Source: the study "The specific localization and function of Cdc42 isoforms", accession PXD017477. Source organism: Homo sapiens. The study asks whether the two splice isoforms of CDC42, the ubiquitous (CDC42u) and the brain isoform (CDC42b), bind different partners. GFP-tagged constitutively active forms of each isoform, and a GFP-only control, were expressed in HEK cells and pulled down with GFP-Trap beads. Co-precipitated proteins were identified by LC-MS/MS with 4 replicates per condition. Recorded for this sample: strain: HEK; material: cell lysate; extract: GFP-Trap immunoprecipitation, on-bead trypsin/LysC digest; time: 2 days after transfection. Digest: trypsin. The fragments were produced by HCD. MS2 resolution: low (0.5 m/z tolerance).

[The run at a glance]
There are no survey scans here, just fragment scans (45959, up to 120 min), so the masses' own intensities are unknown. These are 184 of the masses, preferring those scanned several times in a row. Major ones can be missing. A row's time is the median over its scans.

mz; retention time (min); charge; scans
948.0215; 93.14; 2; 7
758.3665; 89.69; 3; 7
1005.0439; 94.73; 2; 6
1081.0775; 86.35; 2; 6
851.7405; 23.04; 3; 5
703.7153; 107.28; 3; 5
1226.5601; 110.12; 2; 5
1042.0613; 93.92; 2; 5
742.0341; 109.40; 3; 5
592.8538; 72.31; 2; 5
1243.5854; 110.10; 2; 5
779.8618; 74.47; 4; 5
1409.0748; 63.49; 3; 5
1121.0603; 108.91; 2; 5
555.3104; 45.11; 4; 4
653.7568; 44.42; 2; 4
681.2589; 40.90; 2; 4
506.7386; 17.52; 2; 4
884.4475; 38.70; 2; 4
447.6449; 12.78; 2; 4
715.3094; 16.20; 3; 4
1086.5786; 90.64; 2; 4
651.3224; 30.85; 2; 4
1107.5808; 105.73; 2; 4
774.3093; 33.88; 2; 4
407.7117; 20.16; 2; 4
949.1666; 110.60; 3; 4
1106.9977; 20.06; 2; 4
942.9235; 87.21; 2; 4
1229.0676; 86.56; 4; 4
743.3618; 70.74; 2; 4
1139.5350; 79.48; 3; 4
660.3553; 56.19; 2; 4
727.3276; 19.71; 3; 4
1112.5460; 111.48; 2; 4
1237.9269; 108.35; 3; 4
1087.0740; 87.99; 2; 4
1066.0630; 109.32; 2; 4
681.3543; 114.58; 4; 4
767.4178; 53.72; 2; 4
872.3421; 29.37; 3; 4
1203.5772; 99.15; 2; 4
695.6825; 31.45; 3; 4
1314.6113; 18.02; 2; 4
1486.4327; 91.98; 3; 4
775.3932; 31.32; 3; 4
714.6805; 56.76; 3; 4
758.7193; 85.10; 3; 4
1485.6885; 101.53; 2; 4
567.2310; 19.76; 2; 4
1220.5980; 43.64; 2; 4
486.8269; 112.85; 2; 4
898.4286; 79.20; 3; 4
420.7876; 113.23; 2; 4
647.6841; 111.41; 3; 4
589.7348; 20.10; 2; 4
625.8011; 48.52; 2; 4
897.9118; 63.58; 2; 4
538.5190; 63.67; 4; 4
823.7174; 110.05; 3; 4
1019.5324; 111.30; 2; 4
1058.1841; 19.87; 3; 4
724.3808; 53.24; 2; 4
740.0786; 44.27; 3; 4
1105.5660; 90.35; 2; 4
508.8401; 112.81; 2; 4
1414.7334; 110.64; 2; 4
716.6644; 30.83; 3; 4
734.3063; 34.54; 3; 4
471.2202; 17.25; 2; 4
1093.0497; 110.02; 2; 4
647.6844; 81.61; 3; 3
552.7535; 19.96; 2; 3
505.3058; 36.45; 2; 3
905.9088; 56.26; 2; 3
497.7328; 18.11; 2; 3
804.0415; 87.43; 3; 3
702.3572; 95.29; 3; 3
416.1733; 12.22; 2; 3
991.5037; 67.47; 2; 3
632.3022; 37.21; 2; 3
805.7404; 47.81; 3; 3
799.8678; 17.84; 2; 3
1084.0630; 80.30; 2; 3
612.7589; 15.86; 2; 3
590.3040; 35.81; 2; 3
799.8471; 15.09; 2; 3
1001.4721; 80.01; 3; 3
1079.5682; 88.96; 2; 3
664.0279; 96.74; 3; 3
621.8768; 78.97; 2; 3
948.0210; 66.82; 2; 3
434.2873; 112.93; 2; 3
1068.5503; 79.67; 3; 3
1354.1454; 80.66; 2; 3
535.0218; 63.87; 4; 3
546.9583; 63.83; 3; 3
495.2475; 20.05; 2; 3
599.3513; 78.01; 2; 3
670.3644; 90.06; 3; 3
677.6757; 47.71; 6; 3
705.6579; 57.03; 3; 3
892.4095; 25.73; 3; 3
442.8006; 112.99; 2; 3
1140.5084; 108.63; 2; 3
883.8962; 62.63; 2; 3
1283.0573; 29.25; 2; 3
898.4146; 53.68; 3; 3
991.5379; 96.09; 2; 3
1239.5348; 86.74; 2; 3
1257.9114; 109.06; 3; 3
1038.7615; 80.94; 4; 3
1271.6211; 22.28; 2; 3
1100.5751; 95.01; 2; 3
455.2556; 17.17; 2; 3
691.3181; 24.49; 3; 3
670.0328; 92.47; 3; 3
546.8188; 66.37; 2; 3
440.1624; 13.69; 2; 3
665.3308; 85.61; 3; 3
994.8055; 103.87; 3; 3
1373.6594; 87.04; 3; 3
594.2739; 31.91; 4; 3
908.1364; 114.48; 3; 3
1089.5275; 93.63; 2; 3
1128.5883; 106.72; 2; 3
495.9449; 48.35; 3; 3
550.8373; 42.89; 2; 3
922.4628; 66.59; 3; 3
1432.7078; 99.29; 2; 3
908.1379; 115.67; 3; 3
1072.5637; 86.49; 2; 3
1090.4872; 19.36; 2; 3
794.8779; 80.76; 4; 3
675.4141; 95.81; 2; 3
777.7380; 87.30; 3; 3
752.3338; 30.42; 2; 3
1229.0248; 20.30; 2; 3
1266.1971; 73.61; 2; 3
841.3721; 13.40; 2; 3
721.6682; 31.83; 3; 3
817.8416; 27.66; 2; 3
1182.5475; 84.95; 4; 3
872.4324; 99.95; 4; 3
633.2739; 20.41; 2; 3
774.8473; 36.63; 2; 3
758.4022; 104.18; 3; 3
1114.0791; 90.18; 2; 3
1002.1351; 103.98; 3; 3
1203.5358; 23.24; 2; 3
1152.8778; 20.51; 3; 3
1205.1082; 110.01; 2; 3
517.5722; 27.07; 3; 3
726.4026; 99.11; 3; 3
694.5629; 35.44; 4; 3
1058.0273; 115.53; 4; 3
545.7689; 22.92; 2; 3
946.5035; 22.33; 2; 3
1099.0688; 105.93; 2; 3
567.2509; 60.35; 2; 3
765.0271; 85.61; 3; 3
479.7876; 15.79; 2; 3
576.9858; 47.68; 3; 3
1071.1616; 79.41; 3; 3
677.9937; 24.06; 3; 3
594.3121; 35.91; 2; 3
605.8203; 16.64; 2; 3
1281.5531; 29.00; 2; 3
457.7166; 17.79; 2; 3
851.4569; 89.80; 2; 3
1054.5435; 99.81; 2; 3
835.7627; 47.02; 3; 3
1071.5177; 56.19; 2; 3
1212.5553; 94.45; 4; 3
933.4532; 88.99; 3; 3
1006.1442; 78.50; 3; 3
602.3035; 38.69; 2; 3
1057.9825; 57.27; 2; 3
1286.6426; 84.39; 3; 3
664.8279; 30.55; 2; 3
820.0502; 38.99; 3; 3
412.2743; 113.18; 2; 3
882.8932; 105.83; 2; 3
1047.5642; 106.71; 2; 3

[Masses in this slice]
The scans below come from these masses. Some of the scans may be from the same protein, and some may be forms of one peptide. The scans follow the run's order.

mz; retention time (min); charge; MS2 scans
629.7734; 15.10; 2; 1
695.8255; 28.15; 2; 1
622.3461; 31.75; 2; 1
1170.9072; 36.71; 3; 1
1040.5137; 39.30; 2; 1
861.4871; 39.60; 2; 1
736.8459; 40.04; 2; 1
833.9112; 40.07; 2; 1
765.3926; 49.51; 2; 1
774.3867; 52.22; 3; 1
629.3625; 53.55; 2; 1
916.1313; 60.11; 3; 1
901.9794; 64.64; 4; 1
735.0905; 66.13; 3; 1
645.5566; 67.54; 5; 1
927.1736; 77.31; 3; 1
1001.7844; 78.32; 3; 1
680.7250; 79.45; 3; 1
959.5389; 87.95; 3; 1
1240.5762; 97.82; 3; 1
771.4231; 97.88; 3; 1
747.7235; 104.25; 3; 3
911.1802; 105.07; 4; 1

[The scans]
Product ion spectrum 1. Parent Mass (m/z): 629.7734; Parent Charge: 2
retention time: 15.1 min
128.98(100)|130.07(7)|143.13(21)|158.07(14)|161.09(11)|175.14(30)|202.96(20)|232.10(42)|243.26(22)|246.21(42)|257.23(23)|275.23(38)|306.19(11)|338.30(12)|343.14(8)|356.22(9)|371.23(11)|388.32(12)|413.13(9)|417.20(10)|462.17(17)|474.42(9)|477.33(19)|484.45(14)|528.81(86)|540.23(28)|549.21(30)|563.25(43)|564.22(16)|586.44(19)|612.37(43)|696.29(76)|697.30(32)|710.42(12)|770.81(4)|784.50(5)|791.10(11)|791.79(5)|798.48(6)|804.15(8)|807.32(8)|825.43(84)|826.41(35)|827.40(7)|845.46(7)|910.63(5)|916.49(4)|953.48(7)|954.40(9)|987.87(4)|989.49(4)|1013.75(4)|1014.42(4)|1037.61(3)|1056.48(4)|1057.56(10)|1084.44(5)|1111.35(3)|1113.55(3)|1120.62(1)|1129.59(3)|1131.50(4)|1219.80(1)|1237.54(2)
Potential peptides:
  SDCKEFSSEAR | 0.90
Protein: Heat shock protein 75 kDa, mitochondrial (TRAP1, Q12931)
Fragment ions: y1 175.14, y2 246.21, y4 462.17, y5 549.21, y5^2 275.23, y6 696.29, y7 825.43, y7^2 413.13, y8 953.48, y8^2 477.33, y9 1056.48, y9^2 528.81, y10^2 586.44, b2 202.96, b3 306.19, b5 563.25, b10 1084.44, y1-NH3 158.07, y7-H2O 807.32, b4-NH3 417.20, b5 M+1 564.22, y6 M+1 697.30, y7 M+1 826.41

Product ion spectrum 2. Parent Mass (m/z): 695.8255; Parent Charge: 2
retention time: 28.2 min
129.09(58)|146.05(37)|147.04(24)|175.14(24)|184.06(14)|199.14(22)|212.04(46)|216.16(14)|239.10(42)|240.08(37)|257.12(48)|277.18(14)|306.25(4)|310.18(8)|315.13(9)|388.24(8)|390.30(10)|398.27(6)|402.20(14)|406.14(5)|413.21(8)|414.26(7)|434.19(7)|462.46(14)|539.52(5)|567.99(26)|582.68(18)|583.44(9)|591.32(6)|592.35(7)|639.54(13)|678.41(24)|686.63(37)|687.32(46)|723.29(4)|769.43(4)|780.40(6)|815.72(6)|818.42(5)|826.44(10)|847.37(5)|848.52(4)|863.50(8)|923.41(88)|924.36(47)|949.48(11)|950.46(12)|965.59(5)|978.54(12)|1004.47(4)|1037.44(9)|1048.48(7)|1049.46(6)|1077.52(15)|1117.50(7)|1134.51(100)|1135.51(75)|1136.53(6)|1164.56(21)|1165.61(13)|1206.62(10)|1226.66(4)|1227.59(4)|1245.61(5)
Potential peptides:
  QQPNPGNELCYK | 0.90
Protein: Tubulin--tyrosine ligase-like protein 12 (TTLL12, Q14166)
Fragment ions: y2 310.18, y3 413.21, y6 769.43, y7 826.44, y8 923.41, y8^2 462.46, y9 1037.44, y10 1134.51, y10^2 567.99, b2 257.12, b9 978.54, y1-H2O 129.09, y10-NH3 1117.50, y11-NH3 1245.61, b2-H2O 239.10, b8-H2O 847.37, b11-H2O 1226.66, a9 950.46, prec-H2O^2 686.63, y8 M+1 924.36, y10 M+1 1135.51

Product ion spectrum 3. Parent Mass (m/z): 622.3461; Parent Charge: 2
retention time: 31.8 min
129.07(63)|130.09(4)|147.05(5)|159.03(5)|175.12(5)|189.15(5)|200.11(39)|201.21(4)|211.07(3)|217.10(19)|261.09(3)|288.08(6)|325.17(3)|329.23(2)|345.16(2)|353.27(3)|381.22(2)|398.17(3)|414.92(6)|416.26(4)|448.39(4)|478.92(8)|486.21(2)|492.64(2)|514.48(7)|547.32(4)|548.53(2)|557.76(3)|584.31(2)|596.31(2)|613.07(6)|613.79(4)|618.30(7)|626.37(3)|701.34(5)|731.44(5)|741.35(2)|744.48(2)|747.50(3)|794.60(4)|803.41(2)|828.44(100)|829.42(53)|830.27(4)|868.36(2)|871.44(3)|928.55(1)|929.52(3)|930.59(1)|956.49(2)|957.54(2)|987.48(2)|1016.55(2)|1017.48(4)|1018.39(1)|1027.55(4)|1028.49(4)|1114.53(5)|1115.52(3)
Potential peptides:
  SEAKPLAVCLGR | 0.90
Protein: Threonylcarbamoyl-AMP synthase (YRDC, Q86U90)
Fragment ions: y1 175.12, y3 345.16, y5 547.32, y6 618.30, y7 731.44, y8 828.44, y8^2 414.92, y9 956.49, y9^2 478.92, y10 1027.55, y10^2 514.48, b2 217.10, b3 288.08, b4 416.26, b6 626.37, b4-H2O 398.17, a2 189.15, a9 871.44, y8 M+1 829.42, y10 M+1 1028.49

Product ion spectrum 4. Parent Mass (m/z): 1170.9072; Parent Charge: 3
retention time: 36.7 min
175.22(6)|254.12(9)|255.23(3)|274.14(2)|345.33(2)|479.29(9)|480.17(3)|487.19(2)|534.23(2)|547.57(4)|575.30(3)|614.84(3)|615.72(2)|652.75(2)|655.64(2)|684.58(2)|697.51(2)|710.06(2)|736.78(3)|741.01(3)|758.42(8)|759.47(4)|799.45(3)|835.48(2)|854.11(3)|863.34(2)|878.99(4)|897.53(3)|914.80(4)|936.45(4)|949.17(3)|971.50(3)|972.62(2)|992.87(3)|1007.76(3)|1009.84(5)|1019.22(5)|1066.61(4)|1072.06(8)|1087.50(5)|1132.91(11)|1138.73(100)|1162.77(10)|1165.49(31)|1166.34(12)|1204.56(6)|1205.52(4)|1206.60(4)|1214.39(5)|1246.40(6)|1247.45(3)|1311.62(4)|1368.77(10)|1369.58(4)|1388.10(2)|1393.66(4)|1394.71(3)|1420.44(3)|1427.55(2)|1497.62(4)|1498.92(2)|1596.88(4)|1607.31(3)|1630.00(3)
Potential peptides:
  RPRS[+79.9663]PGSNSKVPEIEVTVEGPNNNNPQTSAVR | 0.40
  RPRSPGSNS[+79.9663]KVPEIEVTVEGPNNNNPQTSAVR | 0.25
  RPRSPGS[+79.9663]NSKVPEIEVTVEGPNNNNPQTSAVR | 0.10
  RPRSPGSNSKVPEIEVT[+79.9663]VEGPNNNNPQTSAVR | 0.10
  anything else | 0.15
Positional isomers that this scan does not fully resolve.
Protein: General transcription factor II-I (GTF2I, P78347)
Fragment ions, assuming the first: y1 175.22, y2 274.14, y3 345.33, y7 758.42, y12 1311.62, y13 1368.77, y14 1497.62, y15 1596.88, y21^2 1132.91, b2 254.12, b13^2 736.78, b18^2 1007.76, b19^2 1072.06, b4-H3PO4 479.29, prec-H3PO4^3 1138.73, b4-H3PO4 M+1 480.17, y7 M+1 759.47, y13 M+1 1369.58

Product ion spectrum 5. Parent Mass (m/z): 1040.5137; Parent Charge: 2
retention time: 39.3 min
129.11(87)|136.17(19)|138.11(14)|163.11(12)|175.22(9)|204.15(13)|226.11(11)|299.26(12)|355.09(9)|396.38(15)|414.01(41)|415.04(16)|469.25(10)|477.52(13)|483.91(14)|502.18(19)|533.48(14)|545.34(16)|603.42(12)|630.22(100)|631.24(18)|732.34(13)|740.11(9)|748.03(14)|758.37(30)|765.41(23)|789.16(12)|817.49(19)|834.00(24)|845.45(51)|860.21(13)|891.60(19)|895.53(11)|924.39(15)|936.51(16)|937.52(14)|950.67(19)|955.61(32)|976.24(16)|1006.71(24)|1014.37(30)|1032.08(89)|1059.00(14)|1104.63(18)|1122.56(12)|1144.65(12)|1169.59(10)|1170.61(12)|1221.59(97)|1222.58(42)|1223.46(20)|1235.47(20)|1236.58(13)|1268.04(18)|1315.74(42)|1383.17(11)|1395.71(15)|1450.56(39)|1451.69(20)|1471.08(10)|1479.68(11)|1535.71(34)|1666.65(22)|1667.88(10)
Potential peptides:
  GLKDMGYGNWISKPQEEK | 0.99
Protein: Double-stranded RNA-specific adenosine deaminase (ADAR, P55265)
Fragment ions: y5 630.22, y6 758.37, y7 845.45, y9 1144.65, y11 1315.74, y13 1535.71, y14 1666.65, y14^2 834.00, y15^2 891.60, y16^2 955.61, b3 299.26, b4 414.01, b5 545.34, b7 765.41, b9 936.51, b10 1122.56, b11 1235.47, b13 1450.56, y1-H2O 129.11, imm. Y 136.17, b4 M+1 415.04, y5 M+1 631.24, b11 M+1 1236.58, b13 M+1 1451.69

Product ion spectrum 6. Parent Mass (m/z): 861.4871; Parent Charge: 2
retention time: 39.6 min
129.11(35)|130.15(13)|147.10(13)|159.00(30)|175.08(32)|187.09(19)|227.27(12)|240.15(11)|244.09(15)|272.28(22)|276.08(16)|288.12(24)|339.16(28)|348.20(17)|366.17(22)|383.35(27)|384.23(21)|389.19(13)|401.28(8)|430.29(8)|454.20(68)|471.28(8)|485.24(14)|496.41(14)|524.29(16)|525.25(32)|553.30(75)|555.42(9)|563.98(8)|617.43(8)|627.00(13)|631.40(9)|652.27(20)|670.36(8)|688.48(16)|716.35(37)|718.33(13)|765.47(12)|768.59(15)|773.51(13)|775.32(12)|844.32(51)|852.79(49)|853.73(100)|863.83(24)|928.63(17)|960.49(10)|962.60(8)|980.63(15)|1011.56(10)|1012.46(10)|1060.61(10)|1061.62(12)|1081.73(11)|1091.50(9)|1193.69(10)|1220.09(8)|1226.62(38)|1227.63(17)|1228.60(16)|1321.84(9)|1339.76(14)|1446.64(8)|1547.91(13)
Potential peptides:
  LLRLPGSGAVQAASPER | 0.90
Protein: Threonylcarbamoyl-AMP synthase (YRDC, Q86U90)
Fragment ions: y1 175.08, y3 401.28, y9 928.63, y13 1226.62, y14 1339.76, y14^2 670.36, b2 227.27, b3 383.35, b4 496.41, b14 1321.84, b16 1547.91, y4-NH3 471.28, b3-NH3 366.17, prec-H2O^2 852.79, y13 M+1 1227.63

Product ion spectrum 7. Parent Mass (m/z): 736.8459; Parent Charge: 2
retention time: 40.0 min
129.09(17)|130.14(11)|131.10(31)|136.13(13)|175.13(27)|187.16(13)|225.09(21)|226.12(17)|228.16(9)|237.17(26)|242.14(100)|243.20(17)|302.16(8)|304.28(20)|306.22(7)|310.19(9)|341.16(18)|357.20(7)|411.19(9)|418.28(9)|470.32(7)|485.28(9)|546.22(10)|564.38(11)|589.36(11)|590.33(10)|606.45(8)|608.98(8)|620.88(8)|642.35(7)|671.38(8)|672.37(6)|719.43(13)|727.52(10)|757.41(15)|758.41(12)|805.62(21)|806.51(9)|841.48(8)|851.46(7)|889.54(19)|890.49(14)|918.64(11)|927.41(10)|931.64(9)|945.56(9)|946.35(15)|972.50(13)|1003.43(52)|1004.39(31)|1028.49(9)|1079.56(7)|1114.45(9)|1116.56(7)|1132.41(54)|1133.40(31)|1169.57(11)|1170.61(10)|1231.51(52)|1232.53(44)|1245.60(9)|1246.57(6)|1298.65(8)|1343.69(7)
Potential peptides:
  LQVEGGGCSGFQYK | 0.90
Protein: Iron-sulfur cluster assembly 2 homolog, mitochondrial (ISCA2, Q86U28)
Fragment ions: y2 310.19, y5 642.35, y9 946.35, y10 1003.43, y11 1132.41, y12 1231.51, b2 242.14, b3 341.16, b4 470.32, y1-H2O 129.09, y11-H2O 1114.45, y13-H2O^2 671.38, b2-NH3 225.09, a13 1298.65, imm. Y 136.13, y10 M+1 1004.39, y11 M+1 1133.40, y12 M+1 1232.53

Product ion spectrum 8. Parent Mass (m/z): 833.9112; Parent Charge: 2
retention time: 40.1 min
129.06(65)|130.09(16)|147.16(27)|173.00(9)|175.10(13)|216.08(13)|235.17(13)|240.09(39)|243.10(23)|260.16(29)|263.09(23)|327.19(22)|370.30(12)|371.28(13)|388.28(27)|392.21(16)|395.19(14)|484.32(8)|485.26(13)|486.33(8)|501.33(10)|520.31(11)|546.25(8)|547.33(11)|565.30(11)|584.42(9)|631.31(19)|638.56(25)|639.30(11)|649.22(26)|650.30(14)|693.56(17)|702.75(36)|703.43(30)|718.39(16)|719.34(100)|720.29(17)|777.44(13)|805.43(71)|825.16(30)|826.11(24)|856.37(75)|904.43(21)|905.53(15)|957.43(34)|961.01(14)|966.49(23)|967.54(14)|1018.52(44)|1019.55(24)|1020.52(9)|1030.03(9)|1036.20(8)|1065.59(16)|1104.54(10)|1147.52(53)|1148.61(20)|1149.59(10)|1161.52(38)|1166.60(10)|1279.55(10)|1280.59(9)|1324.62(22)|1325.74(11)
Potential peptides:
  FDEKENVSNCIQLK | 0.90
Protein: Malignant T-cell-amplified sequence 1 (MCTS1, Q9ULC4)
Fragment ions: y1 147.16, y2 260.16, y3 388.28, y4 501.33, y6 718.39, y7 805.43, y8 904.43, y9 1018.52, y10 1147.52, y11^2 638.56, y12^2 702.75, b2 263.09, b3 392.21, b4 520.31, b5 649.22, b10 1166.60, b11 1279.55, y1-H2O 129.06, y3-H2O 370.30, y3-NH3 371.28, y4-NH3 484.32, b5-H2O 631.31, a2 235.17, prec-H2O^2 825.16, b5 M+1 650.30, y8 M+1 905.53, y9 M+1 1019.55, y10 M+1 1148.61, b11 M+1 1280.59

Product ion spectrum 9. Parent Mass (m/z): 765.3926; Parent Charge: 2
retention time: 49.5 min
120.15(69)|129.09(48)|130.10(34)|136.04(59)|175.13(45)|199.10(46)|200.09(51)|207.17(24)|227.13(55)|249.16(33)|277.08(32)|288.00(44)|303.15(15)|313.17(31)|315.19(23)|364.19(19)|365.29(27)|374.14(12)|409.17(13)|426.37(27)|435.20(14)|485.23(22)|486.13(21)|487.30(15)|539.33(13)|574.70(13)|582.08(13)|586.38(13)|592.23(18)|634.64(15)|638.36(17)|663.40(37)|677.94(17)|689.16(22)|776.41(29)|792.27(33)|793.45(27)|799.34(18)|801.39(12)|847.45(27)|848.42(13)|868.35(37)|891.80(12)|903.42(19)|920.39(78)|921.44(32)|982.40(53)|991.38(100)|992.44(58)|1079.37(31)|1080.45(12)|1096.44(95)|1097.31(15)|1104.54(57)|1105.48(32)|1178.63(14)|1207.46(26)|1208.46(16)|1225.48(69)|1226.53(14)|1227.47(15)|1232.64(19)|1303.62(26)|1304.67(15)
Potential peptides:
  LLAQLAQECQEQR | 0.90
Protein: 1-phosphatidylinositol 4,5-bisphosphate phosphodiesterase beta-3 (PLCB3, Q01970)
Fragment ions: y1 175.13, y2 303.15, y5 663.40, y6 792.27, y7 920.39, y8 991.38, y9 1104.54, y10 1232.64, y11 1303.62, b2 227.13, b4 426.37, b5 539.33, b11 1227.47, y7-NH3 903.42, b4-NH3 409.17, a2 199.10, y7 M+1 921.44, y8 M+1 992.44, y9 M+1 1105.48, y11 M+1 1304.67

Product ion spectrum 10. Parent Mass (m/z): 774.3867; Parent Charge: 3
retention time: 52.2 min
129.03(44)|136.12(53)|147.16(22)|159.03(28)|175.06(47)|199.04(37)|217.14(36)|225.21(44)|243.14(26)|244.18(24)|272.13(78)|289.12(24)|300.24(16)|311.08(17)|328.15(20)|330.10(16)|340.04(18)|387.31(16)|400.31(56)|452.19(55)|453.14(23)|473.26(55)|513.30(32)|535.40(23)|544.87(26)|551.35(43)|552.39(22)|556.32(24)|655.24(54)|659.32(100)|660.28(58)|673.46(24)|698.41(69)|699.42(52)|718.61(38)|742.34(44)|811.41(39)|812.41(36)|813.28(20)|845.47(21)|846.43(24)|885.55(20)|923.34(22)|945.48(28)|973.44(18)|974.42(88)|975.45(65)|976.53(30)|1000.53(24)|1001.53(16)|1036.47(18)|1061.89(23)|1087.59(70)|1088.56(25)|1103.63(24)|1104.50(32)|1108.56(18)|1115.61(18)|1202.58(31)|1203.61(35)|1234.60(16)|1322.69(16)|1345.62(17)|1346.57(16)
Potential peptides:
  KAVEKGEEDTFSDLIWSNPR | 0.99
Protein: Ankyrin repeat and LEM domain-containing protein 2 (ANKLE2, Q86XL3)
Fragment ions: y1 175.06, y2 272.13, y4 473.26, y5 659.32, y5^2 330.10, y7 885.55, y8 1000.53, y9 1087.59, y18^2 1061.89, b5 556.32, b7 742.34, b13^2 718.61, y10 or b11 1234.60, imm. W 159.03, y8 M+1 1001.53, y9 M+1 1088.56

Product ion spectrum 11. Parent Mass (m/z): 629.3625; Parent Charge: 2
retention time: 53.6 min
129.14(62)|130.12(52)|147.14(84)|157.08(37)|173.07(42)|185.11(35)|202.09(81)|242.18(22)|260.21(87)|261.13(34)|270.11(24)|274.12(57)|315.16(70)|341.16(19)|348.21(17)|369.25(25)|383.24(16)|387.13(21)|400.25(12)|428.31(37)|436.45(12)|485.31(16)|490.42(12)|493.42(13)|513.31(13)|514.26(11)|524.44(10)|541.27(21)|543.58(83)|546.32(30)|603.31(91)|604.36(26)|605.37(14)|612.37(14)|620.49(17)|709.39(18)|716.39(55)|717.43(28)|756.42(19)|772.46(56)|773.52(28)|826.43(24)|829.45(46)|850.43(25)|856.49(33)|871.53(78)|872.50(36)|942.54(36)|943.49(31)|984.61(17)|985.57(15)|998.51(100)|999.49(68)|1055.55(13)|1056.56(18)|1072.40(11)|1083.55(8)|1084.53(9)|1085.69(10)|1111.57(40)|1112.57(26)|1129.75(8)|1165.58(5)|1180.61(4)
Potential peptides:
  SNILLLGPTGSGK selected as M+1 | 0.90
Protein: ATP-dependent clpX-like chaperone, mitochondrial (CLPX, O76031)
Fragment ions: y1 147.14, y4 348.21, y6 546.32, y7 603.31, y8 716.39, y9 829.45, y10 942.54, y11 1055.55, b2 202.09, b3 315.16, b4 428.31, b5 541.27, y1-H2O 129.14, b2-NH3 185.11, b5-NH3 524.44, a4 400.25, a5 513.31, y6^2 or y3-NH3 274.12, y7 M+1 604.36, y8 M+1 717.43

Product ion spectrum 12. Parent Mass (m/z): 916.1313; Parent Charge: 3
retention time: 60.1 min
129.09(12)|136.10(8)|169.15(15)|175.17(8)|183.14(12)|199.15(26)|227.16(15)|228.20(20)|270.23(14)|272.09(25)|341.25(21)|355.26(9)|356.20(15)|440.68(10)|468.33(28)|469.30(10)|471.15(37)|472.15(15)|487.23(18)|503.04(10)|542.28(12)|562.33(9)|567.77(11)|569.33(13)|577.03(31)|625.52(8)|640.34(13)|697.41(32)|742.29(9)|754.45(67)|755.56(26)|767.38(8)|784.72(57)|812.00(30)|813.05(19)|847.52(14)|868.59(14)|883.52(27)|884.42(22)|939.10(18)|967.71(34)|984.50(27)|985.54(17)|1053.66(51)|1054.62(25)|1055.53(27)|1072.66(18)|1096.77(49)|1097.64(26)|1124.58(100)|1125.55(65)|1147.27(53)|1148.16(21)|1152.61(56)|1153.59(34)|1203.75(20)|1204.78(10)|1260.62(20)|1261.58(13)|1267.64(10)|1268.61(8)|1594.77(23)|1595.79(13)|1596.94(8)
Potential peptides:
  LIQQDRLWAPEEDPATEGGATPVPR | 0.99
Protein: Capping protein, Arp2/3 and myosin-I linker protein 2 (CARMIL2, Q6F5E8)
Fragment ions: y1 175.17, y2 272.09, y2^2 136.10, y4 468.33, y5 569.33, y6 640.34, y7 697.41, y9 883.52, y10 984.50, y11 1055.53, y12 1152.61, y12^2 577.03, y13 1267.64, y16^2 812.00, y17^2 847.52, y23^2 1260.62, b2 227.16, b3 355.26, b8 1053.66, b9 1124.58, b13 1594.77, y12-H2O^2 567.77, y13-H2O^2 625.52, b10-H2O 1203.75, a2 199.15, y8 or b6 754.45, y4 M+1 469.30, y10 M+1 985.54, b8 M+1 1054.62, b9 M+1 1125.55, y12 M+1 1153.59, b10-H2O M+1 1204.78, y13 M+1 1268.61, b13 M+1 1595.79

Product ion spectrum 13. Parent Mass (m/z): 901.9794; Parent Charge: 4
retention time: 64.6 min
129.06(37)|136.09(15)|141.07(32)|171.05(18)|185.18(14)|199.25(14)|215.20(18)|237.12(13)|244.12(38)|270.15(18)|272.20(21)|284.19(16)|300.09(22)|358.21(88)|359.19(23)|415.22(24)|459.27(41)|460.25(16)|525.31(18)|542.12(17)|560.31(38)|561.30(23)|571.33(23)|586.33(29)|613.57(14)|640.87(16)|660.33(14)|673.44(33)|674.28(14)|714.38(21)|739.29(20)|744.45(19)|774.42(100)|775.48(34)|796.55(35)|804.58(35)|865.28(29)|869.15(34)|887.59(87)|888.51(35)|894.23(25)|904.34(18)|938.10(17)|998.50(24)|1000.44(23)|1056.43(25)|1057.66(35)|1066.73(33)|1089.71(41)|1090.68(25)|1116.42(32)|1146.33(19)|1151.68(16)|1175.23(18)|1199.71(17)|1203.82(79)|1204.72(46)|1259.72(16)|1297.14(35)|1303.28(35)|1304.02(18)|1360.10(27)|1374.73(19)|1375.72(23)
Potential peptides:
  VAVIHQMKEDQSKIPEGIQVDSDGLITITTPNK | 0.99
Protein: Elongation factor-like GTPase 1 (EFL1, Q7Z2Z2)
Fragment ions: y3 358.21, y4 459.27, y5 560.31, y6 673.44, y7 774.42, y8 887.59, y10 1057.66, y12 1259.72, y13 1374.73, y20^2 1056.43, b2 171.05, b3 270.15, b10 1151.68, b14^2 804.58, b19^2 1066.73, b20^2 1116.42, b20^3 744.45, b24^2 1303.28, b24^3 869.15, b25^2 1360.10, y1-H2O 129.06, y2-NH3 244.12, y3 M+1 359.19, y4 M+1 460.25, y6 M+1 674.28, y7 M+1 775.48, y8 M+1 888.51

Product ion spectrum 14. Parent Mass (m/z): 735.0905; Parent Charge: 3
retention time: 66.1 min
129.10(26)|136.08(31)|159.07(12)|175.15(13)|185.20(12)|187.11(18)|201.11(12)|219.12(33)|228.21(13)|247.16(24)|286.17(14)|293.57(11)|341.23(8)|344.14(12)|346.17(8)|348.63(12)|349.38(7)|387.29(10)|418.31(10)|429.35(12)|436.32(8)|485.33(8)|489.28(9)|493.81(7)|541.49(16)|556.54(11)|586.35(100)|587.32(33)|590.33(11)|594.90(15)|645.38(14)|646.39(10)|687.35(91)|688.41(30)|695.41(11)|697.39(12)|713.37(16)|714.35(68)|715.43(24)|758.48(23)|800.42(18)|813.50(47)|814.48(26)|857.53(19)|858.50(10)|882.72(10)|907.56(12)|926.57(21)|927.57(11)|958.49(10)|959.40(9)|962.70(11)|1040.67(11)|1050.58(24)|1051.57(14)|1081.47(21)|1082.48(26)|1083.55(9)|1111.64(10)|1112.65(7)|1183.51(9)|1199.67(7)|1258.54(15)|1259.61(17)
Potential peptides:
  FVVKKPELVISYLPPGMASK | 0.90
Protein: General transcription factor II-I (GTF2I, P78347)
Fragment ions: y4 436.32, y6 590.33, y7 687.35, y7^2 344.14, y8 800.42, y10 1050.58, b2 247.16, b3 346.17, b9 1040.67, y1-H2O 129.10, y4-H2O 418.31, b6-H2O^2 341.23, a2 219.12, imm. Y 136.08, y10 M+1 1051.57

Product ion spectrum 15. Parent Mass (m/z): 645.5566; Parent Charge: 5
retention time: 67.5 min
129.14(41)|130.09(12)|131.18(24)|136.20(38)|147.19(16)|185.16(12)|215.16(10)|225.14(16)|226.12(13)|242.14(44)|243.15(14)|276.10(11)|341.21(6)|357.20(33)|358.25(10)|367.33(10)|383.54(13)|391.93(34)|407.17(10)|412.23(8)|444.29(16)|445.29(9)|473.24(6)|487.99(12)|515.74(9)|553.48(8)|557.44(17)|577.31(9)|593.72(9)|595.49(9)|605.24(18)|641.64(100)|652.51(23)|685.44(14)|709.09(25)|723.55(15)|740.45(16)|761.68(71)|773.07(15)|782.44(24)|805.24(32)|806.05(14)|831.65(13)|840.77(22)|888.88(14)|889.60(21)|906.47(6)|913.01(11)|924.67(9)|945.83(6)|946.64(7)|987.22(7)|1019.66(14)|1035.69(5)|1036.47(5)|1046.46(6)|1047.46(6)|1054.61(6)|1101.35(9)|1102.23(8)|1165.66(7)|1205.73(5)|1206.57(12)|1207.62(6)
Potential peptides:
  IQFTSLYHKEEAPASPLRPLYPQISPLK | 0.99
Protein: Forkhead box protein K1 (FOXK1, P85037)
Fragment ions: y1 147.19, y3 357.20, y4 444.29, y5 557.44, y6 685.44, y7 782.44, y7^2 391.93, y13^2 761.68, y14^2 805.24, y15^2 840.77, y16^2 888.88, y17^2 924.67, y25^3 945.83, b2 242.14, b5 577.31, b13^2 773.07, y1-H2O 129.14, y15-H2O^2 831.65, b2-NH3 225.14, prec-H2O^5 641.64, imm. Y 136.20, y3 M+1 358.25

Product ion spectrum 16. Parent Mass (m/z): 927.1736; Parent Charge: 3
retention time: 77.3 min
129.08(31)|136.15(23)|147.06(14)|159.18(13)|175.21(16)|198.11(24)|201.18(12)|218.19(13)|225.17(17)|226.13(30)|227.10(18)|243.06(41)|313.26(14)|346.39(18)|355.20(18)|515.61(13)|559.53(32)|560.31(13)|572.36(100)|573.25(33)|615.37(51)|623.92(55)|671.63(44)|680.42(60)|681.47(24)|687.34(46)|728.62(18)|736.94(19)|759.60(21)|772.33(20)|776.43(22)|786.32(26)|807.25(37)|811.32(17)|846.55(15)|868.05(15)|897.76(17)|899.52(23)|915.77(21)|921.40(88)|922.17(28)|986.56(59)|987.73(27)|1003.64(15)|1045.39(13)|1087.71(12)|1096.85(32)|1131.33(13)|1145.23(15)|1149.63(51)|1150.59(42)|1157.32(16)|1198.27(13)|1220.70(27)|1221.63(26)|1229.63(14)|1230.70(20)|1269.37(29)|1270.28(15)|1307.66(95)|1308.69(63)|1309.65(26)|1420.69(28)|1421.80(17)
Potential peptides:
  QNPKDIHTLAQLISAYSLVDPEKAK | 0.99
Protein: Signal recognition particle subunit SRP72 (SRP72, O76094)
Fragment ions: y1 147.06, y2 218.19, y5 572.36, y6 687.34, y7 786.32, y8 899.52, y9 986.56, y10 1149.63, y12 1307.66, y13 1420.69, y23^2 1269.37, y23^3 846.55, b2 243.06, b11^2 623.92, b12^2 680.42, b16^2 897.76, y1-H2O 129.08, y2-NH3 201.18, b2-H2O 225.17, b11-NH3 1229.63, b13^2 or b20^3 736.94, y11 or y22^2 1220.70, prec-H2O^3 921.40, imm. Y 136.15, y5 M+1 573.25, y9 M+1 987.73, y10 M+1 1150.59, y12 M+1 1308.69, y13 M+1 1421.80

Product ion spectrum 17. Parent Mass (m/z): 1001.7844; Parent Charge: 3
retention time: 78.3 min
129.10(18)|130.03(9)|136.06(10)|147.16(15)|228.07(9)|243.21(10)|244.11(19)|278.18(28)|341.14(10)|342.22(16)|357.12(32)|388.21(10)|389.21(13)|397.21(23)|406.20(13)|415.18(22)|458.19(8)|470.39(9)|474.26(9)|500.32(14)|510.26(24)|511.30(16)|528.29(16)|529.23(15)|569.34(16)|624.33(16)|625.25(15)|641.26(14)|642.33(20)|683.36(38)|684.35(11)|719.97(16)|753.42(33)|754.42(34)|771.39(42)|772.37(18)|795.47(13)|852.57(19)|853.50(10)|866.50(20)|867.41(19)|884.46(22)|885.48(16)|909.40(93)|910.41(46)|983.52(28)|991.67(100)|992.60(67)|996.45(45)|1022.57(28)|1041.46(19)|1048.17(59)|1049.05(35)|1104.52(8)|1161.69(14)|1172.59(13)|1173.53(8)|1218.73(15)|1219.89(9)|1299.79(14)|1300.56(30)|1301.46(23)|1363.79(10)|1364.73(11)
Potential peptides: no reliable match

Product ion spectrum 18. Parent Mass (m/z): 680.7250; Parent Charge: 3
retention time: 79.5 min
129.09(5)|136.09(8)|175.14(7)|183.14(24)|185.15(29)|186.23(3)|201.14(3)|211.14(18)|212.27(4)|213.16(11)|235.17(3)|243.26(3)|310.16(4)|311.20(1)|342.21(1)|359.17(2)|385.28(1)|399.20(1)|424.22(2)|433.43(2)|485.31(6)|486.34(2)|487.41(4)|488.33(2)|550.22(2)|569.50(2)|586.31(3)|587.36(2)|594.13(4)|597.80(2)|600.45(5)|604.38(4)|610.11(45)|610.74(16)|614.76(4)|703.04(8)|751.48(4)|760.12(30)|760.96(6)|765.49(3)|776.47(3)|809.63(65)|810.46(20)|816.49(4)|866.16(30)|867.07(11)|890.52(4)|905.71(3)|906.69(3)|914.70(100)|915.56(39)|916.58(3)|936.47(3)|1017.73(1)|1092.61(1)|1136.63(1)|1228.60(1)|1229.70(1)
Potential peptides:
  LVPLVNGVREFSEIQLAR | 0.99
Protein: Monofunctional C1-tetrahydrofolate synthase, mitochondrial (MTHFD1L, Q6UB35)
Fragment ions: y1 175.14, y3 359.17, y4 487.41, y5 600.45, y7 816.49, y9 1092.61, y12^2 703.04, y13^2 760.12, y14^2 809.63, y15^2 866.16, y16^2 914.70, y16^3 610.11, b2 213.16, b3 310.16, y16-H2O^2 905.71, a2 185.15

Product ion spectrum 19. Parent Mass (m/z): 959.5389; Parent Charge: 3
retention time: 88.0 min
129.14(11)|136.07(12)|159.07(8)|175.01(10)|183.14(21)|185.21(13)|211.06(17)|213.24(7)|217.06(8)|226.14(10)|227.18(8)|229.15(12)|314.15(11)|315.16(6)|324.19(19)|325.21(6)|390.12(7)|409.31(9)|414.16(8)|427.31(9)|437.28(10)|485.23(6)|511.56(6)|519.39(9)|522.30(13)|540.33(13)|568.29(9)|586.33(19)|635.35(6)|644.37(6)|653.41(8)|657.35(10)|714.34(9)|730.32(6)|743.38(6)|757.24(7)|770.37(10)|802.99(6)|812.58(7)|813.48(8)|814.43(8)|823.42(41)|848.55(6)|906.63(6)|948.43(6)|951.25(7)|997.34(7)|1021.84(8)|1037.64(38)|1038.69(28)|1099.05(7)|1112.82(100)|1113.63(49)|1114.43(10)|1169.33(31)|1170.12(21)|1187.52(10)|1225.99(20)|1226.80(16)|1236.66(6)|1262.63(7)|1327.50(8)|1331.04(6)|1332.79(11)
Potential peptides:
  SEPILLPSRLPEPAGGPQPGILGAVTGPR | 0.90
Protein: Forkhead box protein O4 (FOXO4, P98177)
Fragment ions: y1 175.01, y7 657.35, y11 1037.64, y11^2 519.39, y13 1262.63, y23^2 1112.82, y24^2 1169.33, y25^2 1225.99, y27^2 1331.04, b2 217.06, b3 314.15, b4 427.31, b5 540.33, b6 653.41, b12 1332.79, b4-H2O 409.31, b5-H2O 522.30, b6-H2O 635.35, y8 or b15-H2O^2 770.37, y11 M+1 1038.69

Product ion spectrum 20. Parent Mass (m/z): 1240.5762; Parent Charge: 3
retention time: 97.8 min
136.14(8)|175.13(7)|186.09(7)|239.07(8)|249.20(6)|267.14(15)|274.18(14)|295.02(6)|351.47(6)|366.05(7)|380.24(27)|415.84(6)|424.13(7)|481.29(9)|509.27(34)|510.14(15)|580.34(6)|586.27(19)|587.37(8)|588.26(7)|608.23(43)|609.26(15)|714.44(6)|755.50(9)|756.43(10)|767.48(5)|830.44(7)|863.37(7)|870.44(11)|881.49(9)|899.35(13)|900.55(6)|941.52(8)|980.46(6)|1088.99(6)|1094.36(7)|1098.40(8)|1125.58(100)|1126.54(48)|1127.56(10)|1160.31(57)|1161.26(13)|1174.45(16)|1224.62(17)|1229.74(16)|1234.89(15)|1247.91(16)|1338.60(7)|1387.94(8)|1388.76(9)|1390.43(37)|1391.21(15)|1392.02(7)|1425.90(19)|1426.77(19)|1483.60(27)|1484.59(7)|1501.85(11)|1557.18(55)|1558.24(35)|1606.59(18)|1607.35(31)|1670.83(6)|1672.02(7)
Potential peptides:
  LEHEVFDAGEVFGIMQVEEVEEEEDEAAREVR | 0.90
Protein: Tubulin--tyrosine ligase-like protein 12 (TTLL12, Q14166)
Fragment ions: y1 175.13, y2 274.18, y6^2 351.47, y7 830.44, y7^2 415.84, y18^2 1088.99, y20^2 1174.45, y21^2 1247.91, y24^2 1390.43, y25^2 1425.90, y26^2 1483.60, y27^2 1557.18, y28^2 1606.59, y29^2 1670.83, y30^3 1160.31, b3 380.24, b4 509.27, b5 608.23, b6 755.50, b7 870.44, b8 941.52, b24^2 1387.94, b9-H2O 980.46, a4 481.29, a5 580.34, prec-H2O^3 1234.89, b4 M+1 510.14, b5 M+1 609.26

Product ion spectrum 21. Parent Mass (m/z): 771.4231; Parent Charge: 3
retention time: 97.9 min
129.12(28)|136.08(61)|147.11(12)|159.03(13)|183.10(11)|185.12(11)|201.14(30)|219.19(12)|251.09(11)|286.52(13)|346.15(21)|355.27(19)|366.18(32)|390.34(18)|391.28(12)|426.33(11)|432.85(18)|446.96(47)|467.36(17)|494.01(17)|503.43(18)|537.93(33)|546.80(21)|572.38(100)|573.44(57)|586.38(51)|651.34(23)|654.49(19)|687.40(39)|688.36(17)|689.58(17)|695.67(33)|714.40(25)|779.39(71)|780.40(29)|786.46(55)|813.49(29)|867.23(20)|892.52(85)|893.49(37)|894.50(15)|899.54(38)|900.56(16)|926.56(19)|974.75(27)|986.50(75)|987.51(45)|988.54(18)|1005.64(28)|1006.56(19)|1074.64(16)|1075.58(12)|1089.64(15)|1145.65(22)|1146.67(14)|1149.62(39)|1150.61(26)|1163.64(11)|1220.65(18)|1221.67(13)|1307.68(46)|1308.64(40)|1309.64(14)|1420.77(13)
Against scan 16, the neutral mass is about 467.25 Da lighter. Recurring here: scan 16's y5, y6, y7, y8, y9, y10, y12 and y13. Moved by the same mass, divided by the ion's charge: scan 16's b11^2 to 390.34 (b7^2 here), b12^2 to 446.96 (b8^2 here).
Potential peptides:
  DIHTLAQLISAYSLVDPEKAK | 0.99
Protein: Signal recognition particle subunit SRP72 (SRP72, O76094)
Fragment ions: y1 147.11, y3 346.15, y5 572.38, y6 687.40, y7 786.46, y8 899.54, y9 986.50, y9^2 494.01, y10 1149.62, y11 1220.65, y12 1307.68, y12^2 654.49, y13 1420.77, y16^2 867.23, y19^3 695.67, b3 366.18, b4 467.36, b6 651.34, b7 779.39, b7^2 390.34, b8 892.52, b8^2 446.96, b9 1005.64, b9^2 503.43, b10^2 546.80, b11 1163.64, b15^2 813.49, y1-H2O 129.12, b10-H2O^2 537.93, b11-H2O 1145.65, a2 201.14, b10-H2O or b20-H2O^2 1074.64, imm. Y 136.08, y6 M+1 688.36, b7 M+1 780.40, b8 M+1 893.49, y8 M+1 900.56, y9 M+1 987.51, b9 M+1 1006.56, b11-H2O M+1 1146.67, y10 M+1 1150.61, y11 M+1 1221.67, y12 M+1 1308.64

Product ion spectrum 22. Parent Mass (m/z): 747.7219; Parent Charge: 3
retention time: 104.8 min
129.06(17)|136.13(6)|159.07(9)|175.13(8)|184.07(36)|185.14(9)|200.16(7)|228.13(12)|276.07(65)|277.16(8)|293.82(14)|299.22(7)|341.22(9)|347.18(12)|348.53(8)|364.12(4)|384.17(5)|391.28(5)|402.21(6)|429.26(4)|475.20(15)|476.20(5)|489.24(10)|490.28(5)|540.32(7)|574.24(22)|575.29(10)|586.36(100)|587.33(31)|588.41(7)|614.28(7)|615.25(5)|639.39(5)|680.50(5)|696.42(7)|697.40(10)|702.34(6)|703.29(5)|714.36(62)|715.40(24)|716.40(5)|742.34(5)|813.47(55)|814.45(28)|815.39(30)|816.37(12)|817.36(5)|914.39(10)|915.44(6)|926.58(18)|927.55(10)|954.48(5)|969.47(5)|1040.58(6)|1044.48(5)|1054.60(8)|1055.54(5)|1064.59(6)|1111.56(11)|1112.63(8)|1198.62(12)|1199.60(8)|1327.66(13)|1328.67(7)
Potential peptides:
  EQSKLEVKVWDPNSPLTDR | 0.85
  anything else | 0.15
Protein: Metastasis-associated protein MTA3 (MTA3, Q9BTC8)
Fragment ions: y1 175.13, y3 391.28, y12^2 714.36, b5 586.36, b5^2 293.82, b10^2 614.28, b6-H2O 697.40, imm. W 159.07, b5 M+1 587.33

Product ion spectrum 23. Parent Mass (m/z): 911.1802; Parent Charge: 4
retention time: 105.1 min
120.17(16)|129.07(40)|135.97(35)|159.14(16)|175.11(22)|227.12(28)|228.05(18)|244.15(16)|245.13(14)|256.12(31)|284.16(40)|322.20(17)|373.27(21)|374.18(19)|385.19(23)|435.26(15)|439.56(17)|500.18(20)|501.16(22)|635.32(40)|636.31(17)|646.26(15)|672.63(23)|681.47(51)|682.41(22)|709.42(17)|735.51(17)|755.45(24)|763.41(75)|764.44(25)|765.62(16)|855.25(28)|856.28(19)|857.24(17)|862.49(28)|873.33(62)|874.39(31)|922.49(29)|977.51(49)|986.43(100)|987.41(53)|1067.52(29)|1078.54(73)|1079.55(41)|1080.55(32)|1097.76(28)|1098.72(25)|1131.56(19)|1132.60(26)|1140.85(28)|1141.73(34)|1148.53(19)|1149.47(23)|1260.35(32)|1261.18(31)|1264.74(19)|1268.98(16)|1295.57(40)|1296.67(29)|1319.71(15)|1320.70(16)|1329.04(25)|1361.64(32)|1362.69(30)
Potential peptides:
  QVHCEEFIPEFEKQYPEFPWTDVQAEIFR | 0.90
Protein: Tubulin--tyrosine ligase-like protein 12 (TTLL12, Q14166)
Fragment ions: y1 175.11, y2 322.20, y3 435.26, y5 635.32, y6 763.41, y7 862.49, y8 977.51, y9 1078.54, y10 1264.74, y11 1361.64, y11^2 681.47, y21^2 1329.04, b7 873.33, b8 986.43, b17^2 1067.52, y21-H2O^2 1319.71, imm. F 120.17, imm. Y 135.97, imm. W 159.14, y5 M+1 636.31, y6 M+1 764.44, b7 M+1 874.39, b8 M+1 987.41, y9 M+1 1079.55, y11 M+1 1362.69

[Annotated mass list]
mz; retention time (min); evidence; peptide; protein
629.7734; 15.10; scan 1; SDCKEFSSEAR; TRAP1
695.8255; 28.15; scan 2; QQPNPGNELCYK; TTLL12
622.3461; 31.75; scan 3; SEAKPLAVCLGR; YRDC
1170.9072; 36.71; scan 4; RPRS[+79.9663]PGSNSKVPEIEVTVEGPNNNNPQTSAVR (site uncertain); GTF2I
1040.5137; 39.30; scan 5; GLKDMGYGNWISKPQEEK; ADAR
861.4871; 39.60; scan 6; LLRLPGSGAVQAASPER; YRDC
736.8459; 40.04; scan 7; LQVEGGGCSGFQYK; ISCA2
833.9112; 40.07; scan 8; FDEKENVSNCIQLK; MCTS1
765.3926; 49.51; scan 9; LLAQLAQECQEQR; PLCB3
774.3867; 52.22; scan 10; KAVEKGEEDTFSDLIWSNPR; ANKLE2
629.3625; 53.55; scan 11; SNILLLGPTGSGK selected as M+1; CLPX
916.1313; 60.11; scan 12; LIQQDRLWAPEEDPATEGGATPVPR; CARMIL2
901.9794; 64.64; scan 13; VAVIHQMKEDQSKIPEGIQVDSDGLITITTPNK; EFL1
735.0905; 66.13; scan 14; FVVKKPELVISYLPPGMASK; GTF2I
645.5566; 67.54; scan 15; IQFTSLYHKEEAPASPLRPLYPQISPLK; FOXK1
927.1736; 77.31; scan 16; QNPKDIHTLAQLISAYSLVDPEKAK; SRP72
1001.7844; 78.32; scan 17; unassigned; -
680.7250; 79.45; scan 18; LVPLVNGVREFSEIQLAR; MTHFD1L
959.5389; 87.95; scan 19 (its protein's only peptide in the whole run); SEPILLPSRLPEPAGGPQPGILGAVTGPR; FOXO4 (rests on one peptide)
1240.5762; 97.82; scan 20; LEHEVFDAGEVFGIMQVEEVEEEEDEAAREVR; TTLL12
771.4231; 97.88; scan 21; DIHTLAQLISAYSLVDPEKAK; SRP72
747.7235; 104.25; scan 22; EQSKLEVKVWDPNSPLTDR; MTA3
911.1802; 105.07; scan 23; QVHCEEFIPEFEKQYPEFPWTDVQAEIFR; TTLL12

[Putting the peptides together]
- Scans 2, 20 and 23: 3 peptides of Tubulin--tyrosine ligase-like protein 12 (TTLL12, Q14166). These scans cover residues 56-87, 89-100 and 525-553 of its 644 residues.
- Scans 3 and 6: 2 peptides of Threonylcarbamoyl-AMP synthase (YRDC, Q86U90). These scans cover residues 47-63 and 113-124 of its 279 residues.
- Scans 4 and 14: 2 peptides of General transcription factor II-I (GTF2I, P78347). These scans cover residues 641-660 and 671-702 of its 998 residues.
- Scans 16 and 21: 2 peptides of Signal recognition particle subunit SRP72 (SRP72, O76094). These scans cover residues 476-500 of its 671 residues.